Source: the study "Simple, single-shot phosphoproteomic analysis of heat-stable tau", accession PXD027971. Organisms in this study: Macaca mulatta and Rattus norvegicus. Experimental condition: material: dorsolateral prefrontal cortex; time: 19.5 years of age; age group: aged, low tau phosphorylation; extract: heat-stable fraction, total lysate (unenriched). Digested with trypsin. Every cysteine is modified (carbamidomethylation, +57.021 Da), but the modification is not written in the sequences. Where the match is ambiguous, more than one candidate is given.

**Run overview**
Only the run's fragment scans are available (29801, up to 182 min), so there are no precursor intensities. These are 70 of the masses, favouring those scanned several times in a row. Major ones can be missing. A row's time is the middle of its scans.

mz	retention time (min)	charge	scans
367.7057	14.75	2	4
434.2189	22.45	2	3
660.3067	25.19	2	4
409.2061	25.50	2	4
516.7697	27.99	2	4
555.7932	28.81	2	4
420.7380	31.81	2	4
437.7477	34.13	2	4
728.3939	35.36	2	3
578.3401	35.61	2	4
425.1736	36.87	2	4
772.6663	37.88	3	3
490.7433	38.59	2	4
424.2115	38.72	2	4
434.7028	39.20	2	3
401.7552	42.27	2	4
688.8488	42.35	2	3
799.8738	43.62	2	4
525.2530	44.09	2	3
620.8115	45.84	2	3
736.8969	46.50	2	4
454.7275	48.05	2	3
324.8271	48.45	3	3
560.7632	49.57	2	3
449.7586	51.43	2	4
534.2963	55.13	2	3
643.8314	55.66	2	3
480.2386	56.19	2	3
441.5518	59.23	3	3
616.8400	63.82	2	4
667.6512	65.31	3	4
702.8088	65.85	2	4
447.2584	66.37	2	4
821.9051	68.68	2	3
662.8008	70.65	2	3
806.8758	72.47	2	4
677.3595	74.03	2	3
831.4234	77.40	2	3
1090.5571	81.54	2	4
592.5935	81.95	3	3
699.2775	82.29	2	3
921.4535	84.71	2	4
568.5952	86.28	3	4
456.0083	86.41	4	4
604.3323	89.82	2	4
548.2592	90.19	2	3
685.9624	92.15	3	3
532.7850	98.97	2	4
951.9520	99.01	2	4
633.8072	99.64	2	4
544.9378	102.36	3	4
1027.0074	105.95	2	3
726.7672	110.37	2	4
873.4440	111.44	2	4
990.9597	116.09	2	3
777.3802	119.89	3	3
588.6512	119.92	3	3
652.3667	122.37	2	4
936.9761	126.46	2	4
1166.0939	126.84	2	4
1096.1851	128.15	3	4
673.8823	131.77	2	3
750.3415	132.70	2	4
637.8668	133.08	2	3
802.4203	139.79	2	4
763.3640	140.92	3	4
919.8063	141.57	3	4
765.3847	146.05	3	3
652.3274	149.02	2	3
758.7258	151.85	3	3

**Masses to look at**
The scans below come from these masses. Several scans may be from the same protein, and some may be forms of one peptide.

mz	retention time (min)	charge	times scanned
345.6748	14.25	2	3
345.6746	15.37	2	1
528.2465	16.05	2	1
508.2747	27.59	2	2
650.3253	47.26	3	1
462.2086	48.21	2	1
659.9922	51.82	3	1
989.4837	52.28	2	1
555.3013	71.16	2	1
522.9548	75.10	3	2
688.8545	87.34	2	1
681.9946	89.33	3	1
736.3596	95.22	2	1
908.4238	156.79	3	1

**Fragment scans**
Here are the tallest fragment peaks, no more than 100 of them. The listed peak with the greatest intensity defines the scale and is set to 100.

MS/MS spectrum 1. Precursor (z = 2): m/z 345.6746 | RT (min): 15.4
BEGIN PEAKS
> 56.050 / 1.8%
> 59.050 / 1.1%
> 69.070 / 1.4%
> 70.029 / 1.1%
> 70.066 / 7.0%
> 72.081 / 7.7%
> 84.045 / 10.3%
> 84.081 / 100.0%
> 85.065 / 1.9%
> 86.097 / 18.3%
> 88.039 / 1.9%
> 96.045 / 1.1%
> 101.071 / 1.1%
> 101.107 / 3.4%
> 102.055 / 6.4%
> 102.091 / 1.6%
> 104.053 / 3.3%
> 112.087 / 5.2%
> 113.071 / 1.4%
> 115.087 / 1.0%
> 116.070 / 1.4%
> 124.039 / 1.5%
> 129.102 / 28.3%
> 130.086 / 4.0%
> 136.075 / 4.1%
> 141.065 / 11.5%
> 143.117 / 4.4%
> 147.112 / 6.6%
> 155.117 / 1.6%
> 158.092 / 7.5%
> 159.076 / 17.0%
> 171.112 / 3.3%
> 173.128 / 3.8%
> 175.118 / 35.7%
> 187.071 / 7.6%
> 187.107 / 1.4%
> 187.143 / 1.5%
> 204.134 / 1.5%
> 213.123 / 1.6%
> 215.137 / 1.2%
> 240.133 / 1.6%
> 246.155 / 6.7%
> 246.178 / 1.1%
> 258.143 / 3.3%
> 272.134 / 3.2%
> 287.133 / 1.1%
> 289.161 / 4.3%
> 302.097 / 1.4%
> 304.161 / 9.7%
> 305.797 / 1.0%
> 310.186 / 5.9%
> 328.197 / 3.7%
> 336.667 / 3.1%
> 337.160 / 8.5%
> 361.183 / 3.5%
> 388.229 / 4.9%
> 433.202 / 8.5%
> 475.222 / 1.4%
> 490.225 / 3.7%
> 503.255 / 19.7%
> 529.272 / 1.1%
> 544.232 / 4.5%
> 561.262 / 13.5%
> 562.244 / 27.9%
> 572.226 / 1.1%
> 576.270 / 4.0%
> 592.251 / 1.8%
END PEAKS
Suggested sequence: KQ[Deamidated]GDGGK, likely; else ISGGNDK, unlikely
Another sequence also explains some of the peaks.
From: Vacuolar protein sorting-associated protein 33A (VPS33A, F7HG54), if the peptide is right
Assignments, assuming the first:
84.081,K-NH3 immonium
129.102,y1-H2O
562.244,y6
433.202,y5
337.160,prec-NH3^2
147.112,y1
544.232,b6
130.086,y1-NH3
101.107,a1
258.143,b2
336.667,prec-H2O^2
88.039,D immonium
240.133,b2-H2O
204.134,y2
187.107,y2-NH3

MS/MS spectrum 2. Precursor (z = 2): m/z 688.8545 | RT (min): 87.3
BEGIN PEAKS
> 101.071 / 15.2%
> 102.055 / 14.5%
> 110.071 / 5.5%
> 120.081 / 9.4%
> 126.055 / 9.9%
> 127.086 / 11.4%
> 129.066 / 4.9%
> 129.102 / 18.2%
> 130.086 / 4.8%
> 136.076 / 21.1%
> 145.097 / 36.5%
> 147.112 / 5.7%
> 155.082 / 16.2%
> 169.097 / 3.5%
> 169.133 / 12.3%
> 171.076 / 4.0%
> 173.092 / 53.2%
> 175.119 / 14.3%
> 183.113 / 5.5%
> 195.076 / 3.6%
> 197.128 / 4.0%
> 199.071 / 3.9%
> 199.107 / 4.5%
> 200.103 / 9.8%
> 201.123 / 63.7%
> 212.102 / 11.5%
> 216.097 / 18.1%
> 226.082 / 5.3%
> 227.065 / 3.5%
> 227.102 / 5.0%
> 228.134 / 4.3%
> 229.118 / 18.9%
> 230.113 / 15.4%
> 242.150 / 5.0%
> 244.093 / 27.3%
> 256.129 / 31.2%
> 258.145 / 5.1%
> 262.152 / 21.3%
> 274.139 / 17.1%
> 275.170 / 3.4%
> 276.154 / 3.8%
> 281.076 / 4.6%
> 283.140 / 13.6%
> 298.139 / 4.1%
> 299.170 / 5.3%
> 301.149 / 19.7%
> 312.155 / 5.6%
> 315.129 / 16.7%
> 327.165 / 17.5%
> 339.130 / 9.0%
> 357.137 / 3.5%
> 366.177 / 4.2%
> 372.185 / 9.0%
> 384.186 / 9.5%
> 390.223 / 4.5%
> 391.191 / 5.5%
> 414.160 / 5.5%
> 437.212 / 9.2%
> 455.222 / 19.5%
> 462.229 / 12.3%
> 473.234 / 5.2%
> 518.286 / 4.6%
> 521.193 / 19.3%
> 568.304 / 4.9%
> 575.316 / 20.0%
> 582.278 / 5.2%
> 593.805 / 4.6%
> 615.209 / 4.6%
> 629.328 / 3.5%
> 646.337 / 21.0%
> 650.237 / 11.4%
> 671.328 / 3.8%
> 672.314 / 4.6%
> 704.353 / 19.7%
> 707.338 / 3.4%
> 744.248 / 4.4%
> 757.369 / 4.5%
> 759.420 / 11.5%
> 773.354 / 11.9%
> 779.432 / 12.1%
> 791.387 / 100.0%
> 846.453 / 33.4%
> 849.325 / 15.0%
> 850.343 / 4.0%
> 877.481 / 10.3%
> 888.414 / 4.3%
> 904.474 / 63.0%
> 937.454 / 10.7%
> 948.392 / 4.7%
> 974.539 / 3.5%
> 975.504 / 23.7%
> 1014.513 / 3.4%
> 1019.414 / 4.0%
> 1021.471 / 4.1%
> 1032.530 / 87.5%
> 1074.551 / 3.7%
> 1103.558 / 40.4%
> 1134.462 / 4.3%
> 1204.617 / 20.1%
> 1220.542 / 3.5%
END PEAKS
Suggested sequence: TATAGAISELAESR, confident
From: Sperm antigen with calponin homology and coiled-coil domains 1 (SPECC1, F6YFS0)
Assignments:
791.387,y7
1032.530,y10
201.123,int IS
904.474,y8
173.092,b2
1103.558,y11
145.097,a2
256.129,b3-H2O
975.504,y9
262.152,y2
1204.617,y12
575.316,y5
301.149,int ATAG
704.353,y6
455.222,b6-H2O
327.165,b4-H2O
274.139,b3
155.082,b2-H2O
230.113,int TAG
101.071,int AG-CO
102.055,E immonium
175.119,y1
462.229,y4
212.102,int TAG-H2O
200.103,int AGA
384.186,b5-H2O
183.113,int IS-H2O
391.191,y3
473.234,b6
242.150,int GAI
129.066,int AG
568.304,b7-H2O
593.805,y12-H2O^2
629.328,y13-H2O^2
1014.513,y10-H2O

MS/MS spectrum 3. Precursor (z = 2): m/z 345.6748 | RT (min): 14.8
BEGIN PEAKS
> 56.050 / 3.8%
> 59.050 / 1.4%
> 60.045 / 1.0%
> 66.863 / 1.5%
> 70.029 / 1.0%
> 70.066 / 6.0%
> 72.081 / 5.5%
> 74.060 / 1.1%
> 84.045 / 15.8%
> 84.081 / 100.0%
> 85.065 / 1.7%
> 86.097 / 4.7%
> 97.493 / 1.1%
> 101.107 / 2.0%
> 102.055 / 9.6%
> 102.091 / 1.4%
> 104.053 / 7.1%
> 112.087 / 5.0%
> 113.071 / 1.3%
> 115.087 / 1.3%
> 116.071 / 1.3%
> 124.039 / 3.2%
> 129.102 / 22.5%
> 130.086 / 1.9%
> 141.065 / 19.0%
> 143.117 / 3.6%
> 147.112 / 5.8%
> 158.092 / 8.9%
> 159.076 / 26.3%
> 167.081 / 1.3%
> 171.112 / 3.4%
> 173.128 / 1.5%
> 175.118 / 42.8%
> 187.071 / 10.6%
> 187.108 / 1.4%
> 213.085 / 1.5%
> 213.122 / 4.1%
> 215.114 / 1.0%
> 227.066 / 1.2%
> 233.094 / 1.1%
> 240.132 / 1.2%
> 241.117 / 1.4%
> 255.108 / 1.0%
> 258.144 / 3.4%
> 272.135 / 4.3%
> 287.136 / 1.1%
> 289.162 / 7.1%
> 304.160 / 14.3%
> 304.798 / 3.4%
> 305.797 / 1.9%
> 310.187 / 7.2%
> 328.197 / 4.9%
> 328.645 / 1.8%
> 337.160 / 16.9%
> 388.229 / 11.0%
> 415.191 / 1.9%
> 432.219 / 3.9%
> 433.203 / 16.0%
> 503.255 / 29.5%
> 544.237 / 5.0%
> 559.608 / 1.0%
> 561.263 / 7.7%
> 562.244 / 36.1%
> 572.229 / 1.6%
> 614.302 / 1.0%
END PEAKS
Suggested sequence: KQ[Deamidated]GDGGK, probable
From: Vacuolar protein sorting-associated protein 33A (VPS33A, F7HG54)
Assignments:
84.081,K-NH3 immonium
562.244,y6
129.102,y1-H2O
337.160,prec-NH3^2
433.203,y5
147.112,y1
544.237,b6
258.144,b2
101.107,a1
130.086,y1-NH3
415.191,y5-H2O
241.117,b2-NH3
187.108,y2-NH3
240.132,b2-H2O

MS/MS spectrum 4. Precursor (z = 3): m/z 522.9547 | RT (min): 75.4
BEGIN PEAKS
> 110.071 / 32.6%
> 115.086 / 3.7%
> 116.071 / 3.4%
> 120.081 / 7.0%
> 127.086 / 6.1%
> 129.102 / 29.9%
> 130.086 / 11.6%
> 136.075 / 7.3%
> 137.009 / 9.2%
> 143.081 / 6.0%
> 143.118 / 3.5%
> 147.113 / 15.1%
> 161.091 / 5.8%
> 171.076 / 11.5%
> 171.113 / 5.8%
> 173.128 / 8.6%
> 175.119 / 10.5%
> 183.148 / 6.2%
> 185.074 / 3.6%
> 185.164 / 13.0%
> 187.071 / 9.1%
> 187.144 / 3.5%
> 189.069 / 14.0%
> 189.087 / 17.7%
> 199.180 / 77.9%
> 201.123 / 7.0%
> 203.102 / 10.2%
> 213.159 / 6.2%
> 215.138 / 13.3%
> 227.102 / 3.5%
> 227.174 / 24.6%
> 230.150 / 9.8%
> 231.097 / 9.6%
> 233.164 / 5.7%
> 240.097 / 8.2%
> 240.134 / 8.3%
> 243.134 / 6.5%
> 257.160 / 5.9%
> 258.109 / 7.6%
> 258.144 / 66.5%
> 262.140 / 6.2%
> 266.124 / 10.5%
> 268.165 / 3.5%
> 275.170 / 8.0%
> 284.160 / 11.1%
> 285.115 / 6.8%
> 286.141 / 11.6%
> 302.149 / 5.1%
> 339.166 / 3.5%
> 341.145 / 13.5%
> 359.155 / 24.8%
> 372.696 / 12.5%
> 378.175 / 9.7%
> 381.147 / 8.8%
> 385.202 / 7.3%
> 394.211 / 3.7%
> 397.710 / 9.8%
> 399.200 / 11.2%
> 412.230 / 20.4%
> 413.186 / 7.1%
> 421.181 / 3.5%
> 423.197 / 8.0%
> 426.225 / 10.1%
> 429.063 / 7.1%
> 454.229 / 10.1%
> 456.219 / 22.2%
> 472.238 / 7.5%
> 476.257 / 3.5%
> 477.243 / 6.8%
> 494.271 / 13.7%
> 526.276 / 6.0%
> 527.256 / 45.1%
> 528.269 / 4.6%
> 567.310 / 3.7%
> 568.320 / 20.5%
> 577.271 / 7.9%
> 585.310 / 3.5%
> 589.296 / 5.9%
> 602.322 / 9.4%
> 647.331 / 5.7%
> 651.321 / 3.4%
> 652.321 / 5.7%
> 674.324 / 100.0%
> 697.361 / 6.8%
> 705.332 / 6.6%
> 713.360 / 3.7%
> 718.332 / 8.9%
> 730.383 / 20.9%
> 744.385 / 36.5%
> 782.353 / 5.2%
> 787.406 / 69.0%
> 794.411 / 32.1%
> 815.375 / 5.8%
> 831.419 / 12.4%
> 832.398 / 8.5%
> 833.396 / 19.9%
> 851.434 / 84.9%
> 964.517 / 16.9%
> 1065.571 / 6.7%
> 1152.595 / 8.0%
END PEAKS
Suggested sequence: ILSTSTIGPEGVHQK, confident
From: PALM2 and AKAP2 fusion (PALM2AKAP2, F7C0F7)
Assignments:
851.434,y8
199.180,a2
258.144,y2-NH3
110.071,H immonium
794.411,y7
129.102,y1-H2O
227.174,b2
568.320,y5
412.230,y3
964.517,y9
147.113,y1
494.271,y4-NH3
341.145,int GPEG
130.086,y1-NH3
286.141,int EGV
426.225,y8^2
397.710,y7^2
1152.595,y11
423.197,int EGVH
275.170,y2
697.361,y6
1065.571,y10
257.160,y2-H2O
268.165,int IGP
Further peaks fit a co-eluting peptide: SGIIFAGHDK, charge 2, m/z 522.78; its peaks: y2 262.140, y3 399.200, y4 456.219, y5 527.256, y6 674.324, y7 787.406

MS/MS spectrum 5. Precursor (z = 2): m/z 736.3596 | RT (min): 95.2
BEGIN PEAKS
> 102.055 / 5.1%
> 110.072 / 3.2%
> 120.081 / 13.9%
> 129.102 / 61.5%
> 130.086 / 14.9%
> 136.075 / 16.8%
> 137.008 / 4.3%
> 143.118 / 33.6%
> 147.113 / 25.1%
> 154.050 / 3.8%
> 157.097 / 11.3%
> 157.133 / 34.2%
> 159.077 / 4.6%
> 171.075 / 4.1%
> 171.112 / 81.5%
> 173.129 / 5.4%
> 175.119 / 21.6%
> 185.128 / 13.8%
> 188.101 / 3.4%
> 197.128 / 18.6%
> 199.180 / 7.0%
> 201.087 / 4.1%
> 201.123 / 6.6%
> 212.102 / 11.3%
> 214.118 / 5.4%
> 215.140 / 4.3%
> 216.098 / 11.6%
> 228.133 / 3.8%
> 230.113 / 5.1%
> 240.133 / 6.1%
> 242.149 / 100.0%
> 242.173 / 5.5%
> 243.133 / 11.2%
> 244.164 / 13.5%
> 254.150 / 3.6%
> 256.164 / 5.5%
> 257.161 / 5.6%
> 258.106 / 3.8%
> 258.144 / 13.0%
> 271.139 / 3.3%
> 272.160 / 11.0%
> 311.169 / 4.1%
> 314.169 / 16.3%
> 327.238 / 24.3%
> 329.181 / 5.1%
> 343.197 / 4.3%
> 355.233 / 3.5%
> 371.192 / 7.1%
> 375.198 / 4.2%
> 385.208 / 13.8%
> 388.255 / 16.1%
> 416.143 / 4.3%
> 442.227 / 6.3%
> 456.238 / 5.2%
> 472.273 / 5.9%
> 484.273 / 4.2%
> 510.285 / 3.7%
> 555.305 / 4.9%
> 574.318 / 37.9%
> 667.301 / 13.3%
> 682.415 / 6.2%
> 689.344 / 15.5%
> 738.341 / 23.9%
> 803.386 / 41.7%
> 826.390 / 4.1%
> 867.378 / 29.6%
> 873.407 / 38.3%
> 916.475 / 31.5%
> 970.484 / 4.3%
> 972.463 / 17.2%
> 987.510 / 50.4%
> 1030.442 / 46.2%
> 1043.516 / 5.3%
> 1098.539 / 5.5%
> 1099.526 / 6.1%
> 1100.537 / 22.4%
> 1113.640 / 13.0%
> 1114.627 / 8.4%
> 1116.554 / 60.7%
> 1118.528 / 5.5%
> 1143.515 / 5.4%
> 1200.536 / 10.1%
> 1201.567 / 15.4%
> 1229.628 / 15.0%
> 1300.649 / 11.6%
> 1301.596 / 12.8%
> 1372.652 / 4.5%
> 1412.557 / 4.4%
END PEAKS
Suggested sequence: VATGLYEAYEAER, confident
From: Coiled-coil domain containing 177 (CCDC177, A0A5F7ZEN0)
Assignments:
171.112,b2
1030.442,y8
143.118,a2
867.378,y7
738.341,y6
175.119,y1
136.075,Y immonium
244.164,a3
667.301,y5
1301.596,y11
212.102,int ATG-H2O
272.160,b3
1200.536,y10
1143.515,y9
329.181,b4
230.113,int ATG
102.055,E immonium
343.197,int ATGL
375.198,y3
311.169,b4-H2O
254.150,b3-H2O
Further peaks fit a co-eluting peptide: VAAIEALNDGELQK, charge 2, m/z 735.89; its peaks: y1 147.113, b3 242.149, b4 355.233, y3 388.255, b5 484.273, y5 574.318, y6 689.344, y7 803.386, y8 916.475, y9 987.510, y10 1116.554, y11 1229.628

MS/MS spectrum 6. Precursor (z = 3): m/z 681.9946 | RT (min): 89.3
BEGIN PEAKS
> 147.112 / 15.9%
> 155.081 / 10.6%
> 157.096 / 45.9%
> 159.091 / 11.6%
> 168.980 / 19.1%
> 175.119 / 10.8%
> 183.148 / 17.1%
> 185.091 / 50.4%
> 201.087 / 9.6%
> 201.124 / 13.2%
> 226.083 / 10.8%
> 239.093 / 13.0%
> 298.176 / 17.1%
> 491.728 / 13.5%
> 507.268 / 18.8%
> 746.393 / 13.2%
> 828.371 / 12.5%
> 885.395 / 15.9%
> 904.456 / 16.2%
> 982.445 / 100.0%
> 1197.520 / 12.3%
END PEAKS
Suggested sequence: SPLPSHARSQ[Deamidated]PGLCNMYK, likely; else SPLPSHARSQPGLCNMYK as its M+1 isotope, unlikely
A deamidated peptide is hard to tell from a heavier isotope of the unmodified one.
From: Myelin basic protein (MBP, F7BJJ7)
Assignments, assuming the first:
982.445,y8
185.091,b2
157.096,a2
298.176,b3
147.112,y1
885.395,y7
491.728,y8^2
828.371,y6
155.081,int PG

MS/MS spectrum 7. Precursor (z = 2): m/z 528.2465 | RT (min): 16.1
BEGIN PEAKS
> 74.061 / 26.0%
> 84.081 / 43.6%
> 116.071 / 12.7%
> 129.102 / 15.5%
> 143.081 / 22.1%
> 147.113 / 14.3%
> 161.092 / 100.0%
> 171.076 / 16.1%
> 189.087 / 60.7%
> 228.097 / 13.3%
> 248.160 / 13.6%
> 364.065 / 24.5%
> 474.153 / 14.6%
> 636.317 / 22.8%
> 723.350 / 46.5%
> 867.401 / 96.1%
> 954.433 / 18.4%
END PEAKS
Suggested sequence: TSGSSSSDVTK, confident
From: Sperm antigen with calponin homology and coiled-coil domains 1 (SPECC1, F6YFS0)
Assignments:
161.092,a2
867.401,y9
189.087,b2
723.350,y7
84.081,K-NH3 immonium
74.061,a1
636.317,y6
954.433,y10
171.076,b2-H2O
129.102,y1-H2O
147.113,y1
248.160,y2
228.097,b3-H2O

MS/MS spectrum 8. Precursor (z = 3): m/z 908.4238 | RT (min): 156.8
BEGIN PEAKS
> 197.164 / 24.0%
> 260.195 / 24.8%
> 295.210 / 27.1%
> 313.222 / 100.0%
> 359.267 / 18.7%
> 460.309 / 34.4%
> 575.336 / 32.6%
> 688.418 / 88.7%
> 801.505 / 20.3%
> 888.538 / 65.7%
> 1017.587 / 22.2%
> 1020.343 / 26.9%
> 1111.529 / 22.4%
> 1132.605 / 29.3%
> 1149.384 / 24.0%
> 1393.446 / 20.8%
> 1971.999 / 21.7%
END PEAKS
Suggested sequence: KAIPPGCGDEVEEEDES[Phospho]ILDTVIK, probable
From: Complexin-1 (CPLX1, H9FP10)
Assignments:
313.222,b3
688.418,y6
460.309,y4
575.336,y5
295.210,b3-H2O
260.195,y2
801.505,y7
359.267,y3

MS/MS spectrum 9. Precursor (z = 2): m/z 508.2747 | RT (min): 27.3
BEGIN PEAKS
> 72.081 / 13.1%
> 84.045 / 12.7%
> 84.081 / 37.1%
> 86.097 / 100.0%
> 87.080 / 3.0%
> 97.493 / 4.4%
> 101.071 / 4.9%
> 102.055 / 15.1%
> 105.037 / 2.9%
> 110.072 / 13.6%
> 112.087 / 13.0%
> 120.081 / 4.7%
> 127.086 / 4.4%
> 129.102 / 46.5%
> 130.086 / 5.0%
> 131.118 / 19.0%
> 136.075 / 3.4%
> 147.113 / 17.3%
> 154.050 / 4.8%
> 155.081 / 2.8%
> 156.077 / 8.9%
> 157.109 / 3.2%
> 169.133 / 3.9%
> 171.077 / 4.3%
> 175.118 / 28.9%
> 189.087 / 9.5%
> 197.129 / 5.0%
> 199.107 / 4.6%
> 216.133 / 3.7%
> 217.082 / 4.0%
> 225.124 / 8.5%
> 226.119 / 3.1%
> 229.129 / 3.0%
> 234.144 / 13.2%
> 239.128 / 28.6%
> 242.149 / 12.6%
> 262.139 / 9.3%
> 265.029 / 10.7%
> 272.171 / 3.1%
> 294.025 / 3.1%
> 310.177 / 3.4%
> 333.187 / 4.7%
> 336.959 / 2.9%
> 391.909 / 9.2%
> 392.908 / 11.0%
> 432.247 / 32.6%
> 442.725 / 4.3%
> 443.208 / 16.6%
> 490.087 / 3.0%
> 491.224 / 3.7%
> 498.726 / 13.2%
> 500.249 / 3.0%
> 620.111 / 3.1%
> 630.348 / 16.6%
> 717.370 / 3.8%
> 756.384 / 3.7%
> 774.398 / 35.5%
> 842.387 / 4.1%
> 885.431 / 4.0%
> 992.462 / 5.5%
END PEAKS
Suggested sequence: IQGSPTPTSK, confident
From: Caskin-1 (CASKIN1, F6QHA2)
Assignments:
86.097,L/I immonium
129.102,y1-H2O
84.081,K-NH3 immonium
774.398,y8
432.247,y4
147.113,y1
630.348,y6
234.144,y2
84.045,Q-NH3 immonium
242.149,b2
225.124,b2-NH3
130.086,y1-NH3
101.071,Q immonium
442.725,y9-H2O^2
885.431,y9-NH3
717.370,y7
216.133,y2-H2O
756.384,y8-H2O

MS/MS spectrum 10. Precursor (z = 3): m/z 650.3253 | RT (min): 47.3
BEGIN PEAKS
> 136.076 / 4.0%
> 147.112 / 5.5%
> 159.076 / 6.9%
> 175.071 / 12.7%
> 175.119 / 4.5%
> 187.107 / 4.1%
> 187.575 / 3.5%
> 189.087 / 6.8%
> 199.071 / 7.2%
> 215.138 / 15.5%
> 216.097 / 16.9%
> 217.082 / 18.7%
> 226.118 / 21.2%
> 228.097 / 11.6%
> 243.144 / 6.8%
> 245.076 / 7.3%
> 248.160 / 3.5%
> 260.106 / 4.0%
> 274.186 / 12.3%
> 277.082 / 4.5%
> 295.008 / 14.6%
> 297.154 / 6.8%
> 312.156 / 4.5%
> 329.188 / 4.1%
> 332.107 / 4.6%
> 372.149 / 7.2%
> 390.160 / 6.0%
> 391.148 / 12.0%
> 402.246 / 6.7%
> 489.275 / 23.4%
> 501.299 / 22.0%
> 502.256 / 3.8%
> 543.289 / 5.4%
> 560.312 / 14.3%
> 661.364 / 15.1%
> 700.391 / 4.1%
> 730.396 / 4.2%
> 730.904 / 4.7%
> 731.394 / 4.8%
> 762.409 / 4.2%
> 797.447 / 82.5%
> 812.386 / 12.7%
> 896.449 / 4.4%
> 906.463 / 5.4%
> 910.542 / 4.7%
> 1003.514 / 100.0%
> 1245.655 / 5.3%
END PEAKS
Suggested sequence: ASSEDTLNKPGSTTASGVAR, confident
From: Sperm antigen with calponin homology and coiled-coil domains 1 (SPECC1, F6YFS0)
Assignments:
1003.514,y11
489.275,y5
216.097,int ASG
661.364,y7
560.312,y6
228.097,b3-H2O
159.076,b2
402.246,y4
543.289,y6-NH3
906.463,y10
1245.655,y13
730.904,y15^2 13C
332.107,int SED
175.119,y1
762.409,y8
730.396,y15^2
502.256,y11^2
Further peaks fit a co-eluting peptide: SSSQIPAQPSVAK, charge 2, m/z 650.35; its peaks: y1 147.112, b2 175.071, b4 390.160, y5 501.299, y8 797.447, b9 896.449

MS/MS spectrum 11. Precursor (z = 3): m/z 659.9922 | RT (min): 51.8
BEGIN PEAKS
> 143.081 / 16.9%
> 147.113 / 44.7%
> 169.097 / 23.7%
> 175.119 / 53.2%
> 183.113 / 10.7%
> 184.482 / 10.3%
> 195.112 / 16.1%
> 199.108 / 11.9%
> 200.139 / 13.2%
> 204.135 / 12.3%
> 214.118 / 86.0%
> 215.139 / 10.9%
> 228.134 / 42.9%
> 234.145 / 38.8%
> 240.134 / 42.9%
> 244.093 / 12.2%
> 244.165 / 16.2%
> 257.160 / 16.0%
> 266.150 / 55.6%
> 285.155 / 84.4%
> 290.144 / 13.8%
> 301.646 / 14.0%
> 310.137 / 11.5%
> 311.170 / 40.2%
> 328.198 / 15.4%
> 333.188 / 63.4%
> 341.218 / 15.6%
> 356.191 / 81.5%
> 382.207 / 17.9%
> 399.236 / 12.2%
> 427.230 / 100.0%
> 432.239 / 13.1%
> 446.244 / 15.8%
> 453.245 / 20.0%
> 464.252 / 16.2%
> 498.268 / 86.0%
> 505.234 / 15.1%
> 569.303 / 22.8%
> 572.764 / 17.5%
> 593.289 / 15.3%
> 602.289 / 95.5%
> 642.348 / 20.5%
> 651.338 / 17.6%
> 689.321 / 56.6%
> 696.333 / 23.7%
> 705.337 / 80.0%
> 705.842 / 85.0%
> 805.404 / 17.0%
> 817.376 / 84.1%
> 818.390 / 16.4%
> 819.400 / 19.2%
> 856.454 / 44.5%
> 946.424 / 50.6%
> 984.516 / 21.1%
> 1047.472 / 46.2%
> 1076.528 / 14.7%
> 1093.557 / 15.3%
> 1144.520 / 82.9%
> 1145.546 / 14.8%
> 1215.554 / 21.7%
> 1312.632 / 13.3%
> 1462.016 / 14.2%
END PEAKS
Suggested sequence: AAAAAAAAPPAPTEGASPGDSAR, confident
From: Caskin-1 (CASKIN1, F6QHA2)
Assignments:
427.230,b6
602.289,y6
498.268,b7
214.118,b3
705.842,y15^2 13C
285.155,b4
817.376,y9
1144.520,y12
356.191,b5
705.337,y15^2
333.188,y3
689.321,y7
266.150,int APP
175.119,y1
946.424,y10
1047.472,y11
240.134,int AAP
311.170,int AAAP
696.333,y15-H2O^2
169.097,int AP
569.303,b8
1215.554,y13
572.764,y12^2
143.081,b2
464.252,int PPAPT
195.112,int PP
257.160,a4
328.198,a5
593.289,int PPAPTE
505.234,y5
301.646,y6^2
399.236,a6
199.108,int PT

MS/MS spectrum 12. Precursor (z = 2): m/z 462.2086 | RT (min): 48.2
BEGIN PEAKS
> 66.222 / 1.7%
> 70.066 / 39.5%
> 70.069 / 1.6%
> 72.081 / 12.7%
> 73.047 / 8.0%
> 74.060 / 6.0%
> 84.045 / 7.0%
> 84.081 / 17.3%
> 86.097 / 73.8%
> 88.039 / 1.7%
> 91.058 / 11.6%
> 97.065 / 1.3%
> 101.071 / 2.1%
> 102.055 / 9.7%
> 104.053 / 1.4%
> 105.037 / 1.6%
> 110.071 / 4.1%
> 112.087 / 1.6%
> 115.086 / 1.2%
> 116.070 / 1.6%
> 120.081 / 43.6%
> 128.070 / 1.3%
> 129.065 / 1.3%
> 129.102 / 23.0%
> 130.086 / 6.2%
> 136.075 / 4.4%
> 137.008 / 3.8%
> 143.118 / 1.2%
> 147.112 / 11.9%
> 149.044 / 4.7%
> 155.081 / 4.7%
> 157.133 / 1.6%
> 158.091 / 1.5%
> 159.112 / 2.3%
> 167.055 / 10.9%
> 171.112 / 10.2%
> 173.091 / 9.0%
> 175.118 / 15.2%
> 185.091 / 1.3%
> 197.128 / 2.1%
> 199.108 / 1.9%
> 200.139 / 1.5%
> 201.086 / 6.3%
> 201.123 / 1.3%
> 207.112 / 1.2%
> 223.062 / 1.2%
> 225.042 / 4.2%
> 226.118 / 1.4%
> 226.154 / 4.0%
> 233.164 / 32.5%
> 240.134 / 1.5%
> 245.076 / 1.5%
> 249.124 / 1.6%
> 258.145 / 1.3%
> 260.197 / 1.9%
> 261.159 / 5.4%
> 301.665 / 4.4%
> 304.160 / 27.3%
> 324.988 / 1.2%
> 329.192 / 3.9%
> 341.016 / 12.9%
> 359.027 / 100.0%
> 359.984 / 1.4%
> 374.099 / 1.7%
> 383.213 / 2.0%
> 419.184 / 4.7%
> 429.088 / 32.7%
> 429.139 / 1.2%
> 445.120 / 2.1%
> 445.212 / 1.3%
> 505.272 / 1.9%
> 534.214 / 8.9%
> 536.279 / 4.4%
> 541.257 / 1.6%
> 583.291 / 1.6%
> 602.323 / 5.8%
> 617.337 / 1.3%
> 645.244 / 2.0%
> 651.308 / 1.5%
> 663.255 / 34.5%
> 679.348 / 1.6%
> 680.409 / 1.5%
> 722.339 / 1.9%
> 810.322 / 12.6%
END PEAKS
Suggested sequence: LFEDDER, confident
From: PALM2 and AKAP2 fusion (PALM2AKAP2, F7C0F7)
Assignments:
86.097,L/I immonium
120.081,F immonium
663.255,y5
233.164,a2
304.160,y2
175.118,y1
810.322,y6
102.055,E immonium
534.214,y4
84.045,E-H2O immonium
261.159,b2
419.184,y3
645.244,y5-H2O
88.039,D immonium
112.087,R-NH3 immonium
158.091,y1-NH3

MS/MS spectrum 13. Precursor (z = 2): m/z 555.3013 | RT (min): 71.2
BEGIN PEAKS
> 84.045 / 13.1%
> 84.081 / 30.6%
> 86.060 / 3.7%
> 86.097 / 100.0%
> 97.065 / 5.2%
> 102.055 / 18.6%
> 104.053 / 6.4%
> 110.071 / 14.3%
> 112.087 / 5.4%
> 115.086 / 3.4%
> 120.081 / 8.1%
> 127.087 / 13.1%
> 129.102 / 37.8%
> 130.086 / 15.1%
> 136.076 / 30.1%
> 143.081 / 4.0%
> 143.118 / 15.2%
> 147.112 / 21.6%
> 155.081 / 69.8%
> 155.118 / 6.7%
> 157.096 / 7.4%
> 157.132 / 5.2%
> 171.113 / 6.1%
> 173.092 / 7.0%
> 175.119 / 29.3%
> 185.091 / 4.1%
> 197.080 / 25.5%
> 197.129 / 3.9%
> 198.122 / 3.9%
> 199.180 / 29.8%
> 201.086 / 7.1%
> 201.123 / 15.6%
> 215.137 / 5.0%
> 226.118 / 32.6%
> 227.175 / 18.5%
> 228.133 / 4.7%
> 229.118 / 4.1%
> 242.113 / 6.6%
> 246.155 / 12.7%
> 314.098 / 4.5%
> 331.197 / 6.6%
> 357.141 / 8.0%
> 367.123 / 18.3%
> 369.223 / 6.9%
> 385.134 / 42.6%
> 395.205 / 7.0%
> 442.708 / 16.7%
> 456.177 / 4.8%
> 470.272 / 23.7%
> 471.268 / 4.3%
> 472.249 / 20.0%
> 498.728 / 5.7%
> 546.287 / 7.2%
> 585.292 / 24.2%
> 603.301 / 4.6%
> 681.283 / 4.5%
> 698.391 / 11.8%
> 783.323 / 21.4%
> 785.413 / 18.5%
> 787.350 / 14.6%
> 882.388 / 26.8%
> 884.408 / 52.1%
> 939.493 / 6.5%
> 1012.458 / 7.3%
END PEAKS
Suggested sequence: GLGPSIDTPPR, confident
From: SLIT-ROBO Rho GTPase activating protein 3 (SRGAP3, F7HDV0)
Assignments:
86.097,L/I immonium
175.119,y1
585.292,y5
470.272,y4
785.413,y7
143.118,a2
698.391,y6
546.287,prec-H2O^2
369.223,y3
242.113,int GPS
939.493,y9
171.113,b2
112.087,R-NH3 immonium
228.133,b3

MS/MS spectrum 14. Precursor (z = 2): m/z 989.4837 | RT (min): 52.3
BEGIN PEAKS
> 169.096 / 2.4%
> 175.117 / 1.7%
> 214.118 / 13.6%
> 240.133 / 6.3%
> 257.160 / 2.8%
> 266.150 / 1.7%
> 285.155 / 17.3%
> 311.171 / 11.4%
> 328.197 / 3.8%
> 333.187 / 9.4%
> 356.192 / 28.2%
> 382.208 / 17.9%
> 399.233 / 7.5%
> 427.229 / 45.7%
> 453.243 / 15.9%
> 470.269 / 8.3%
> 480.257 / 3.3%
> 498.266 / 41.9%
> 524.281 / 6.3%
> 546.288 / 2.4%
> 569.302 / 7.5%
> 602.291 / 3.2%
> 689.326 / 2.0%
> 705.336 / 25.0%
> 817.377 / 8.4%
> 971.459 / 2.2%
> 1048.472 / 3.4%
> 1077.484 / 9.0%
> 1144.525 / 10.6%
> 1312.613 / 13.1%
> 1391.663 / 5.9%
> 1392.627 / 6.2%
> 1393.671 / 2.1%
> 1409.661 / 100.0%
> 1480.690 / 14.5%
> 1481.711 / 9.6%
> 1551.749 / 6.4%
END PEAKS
Same neutral mass as scan 11, at another charge and at about the same time. Shared peaks include scan 11's b8, y1, y3, y6, y7, y9, y12 and y15^2.
Suggested sequence: AAAAAAAAPPAPTEGASPGDSAR, confident
From: Caskin-1 (CASKIN1, F6QHA2)
Assignments:
1409.661,y15
427.229,b6
498.266,b7
356.192,b5
705.336,y15^2
285.155,b4
1480.690,y16
214.118,b3
1312.613,y14
311.171,int AAAP
1144.525,y12
333.187,y3
817.377,y9
470.269,a7
569.302,b8
399.233,a6
1551.749,y17
240.133,int AAP
1392.627,y15-NH3
1391.663,y15-H2O
328.197,a5
480.257,b7-H2O
602.291,y6
257.160,a4
169.096,int AP
689.326,y7
175.117,y1
266.150,int APP

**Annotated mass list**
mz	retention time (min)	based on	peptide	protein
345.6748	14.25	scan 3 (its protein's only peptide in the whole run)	KQ[Deamidated]GDGGK	VPS33A (rests on one peptide)
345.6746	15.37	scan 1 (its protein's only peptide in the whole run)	KQ[Deamidated]GDGGK (uncertain)	VPS33A, if the peptide is right (rests on one peptide)
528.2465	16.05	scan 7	TSGSSSSDVTK	SPECC1
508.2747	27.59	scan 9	IQGSPTPTSK	CASKIN1
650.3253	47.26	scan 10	ASSEDTLNKPGSTTASGVAR	SPECC1
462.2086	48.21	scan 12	LFEDDER	PALM2AKAP2
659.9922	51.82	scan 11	AAAAAAAAPPAPTEGASPGDSAR	CASKIN1
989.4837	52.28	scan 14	AAAAAAAAPPAPTEGASPGDSAR	CASKIN1
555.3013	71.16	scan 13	GLGPSIDTPPR	SRGAP3
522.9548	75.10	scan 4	ILSTSTIGPEGVHQK	PALM2AKAP2
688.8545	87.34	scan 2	TATAGAISELAESR	SPECC1
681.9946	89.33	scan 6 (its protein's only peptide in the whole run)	SPLPSHARSQ[Deamidated]PGLCNMYK (uncertain)	MBP (rests on one peptide)
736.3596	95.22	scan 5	VATGLYEAYEAER	CCDC177
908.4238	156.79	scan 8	KAIPPGCGDEVEEEDES[Phospho]ILDTVIK	CPLX1

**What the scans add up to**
- Scans 2, 7 and 10: 3 peptides of Sperm antigen with calponin homology and coiled-coil domains 1 (SPECC1, F6YFS0). These scans cover residues 53-72, 76-89 and 311-321 of its 1068 residues.
- Scans 4 and 12: 2 peptides of PALM2 and AKAP2 fusion (PALM2AKAP2, F7C0F7). These scans cover residues 185-199 and 656-662 of its 1328 residues.
- Scans 9, 11 and 14: 2 peptides of Caskin-1 (CASKIN1, F6QHA2). These scans cover residues 1239-1248 and 1345-1367 of its 1428 residues.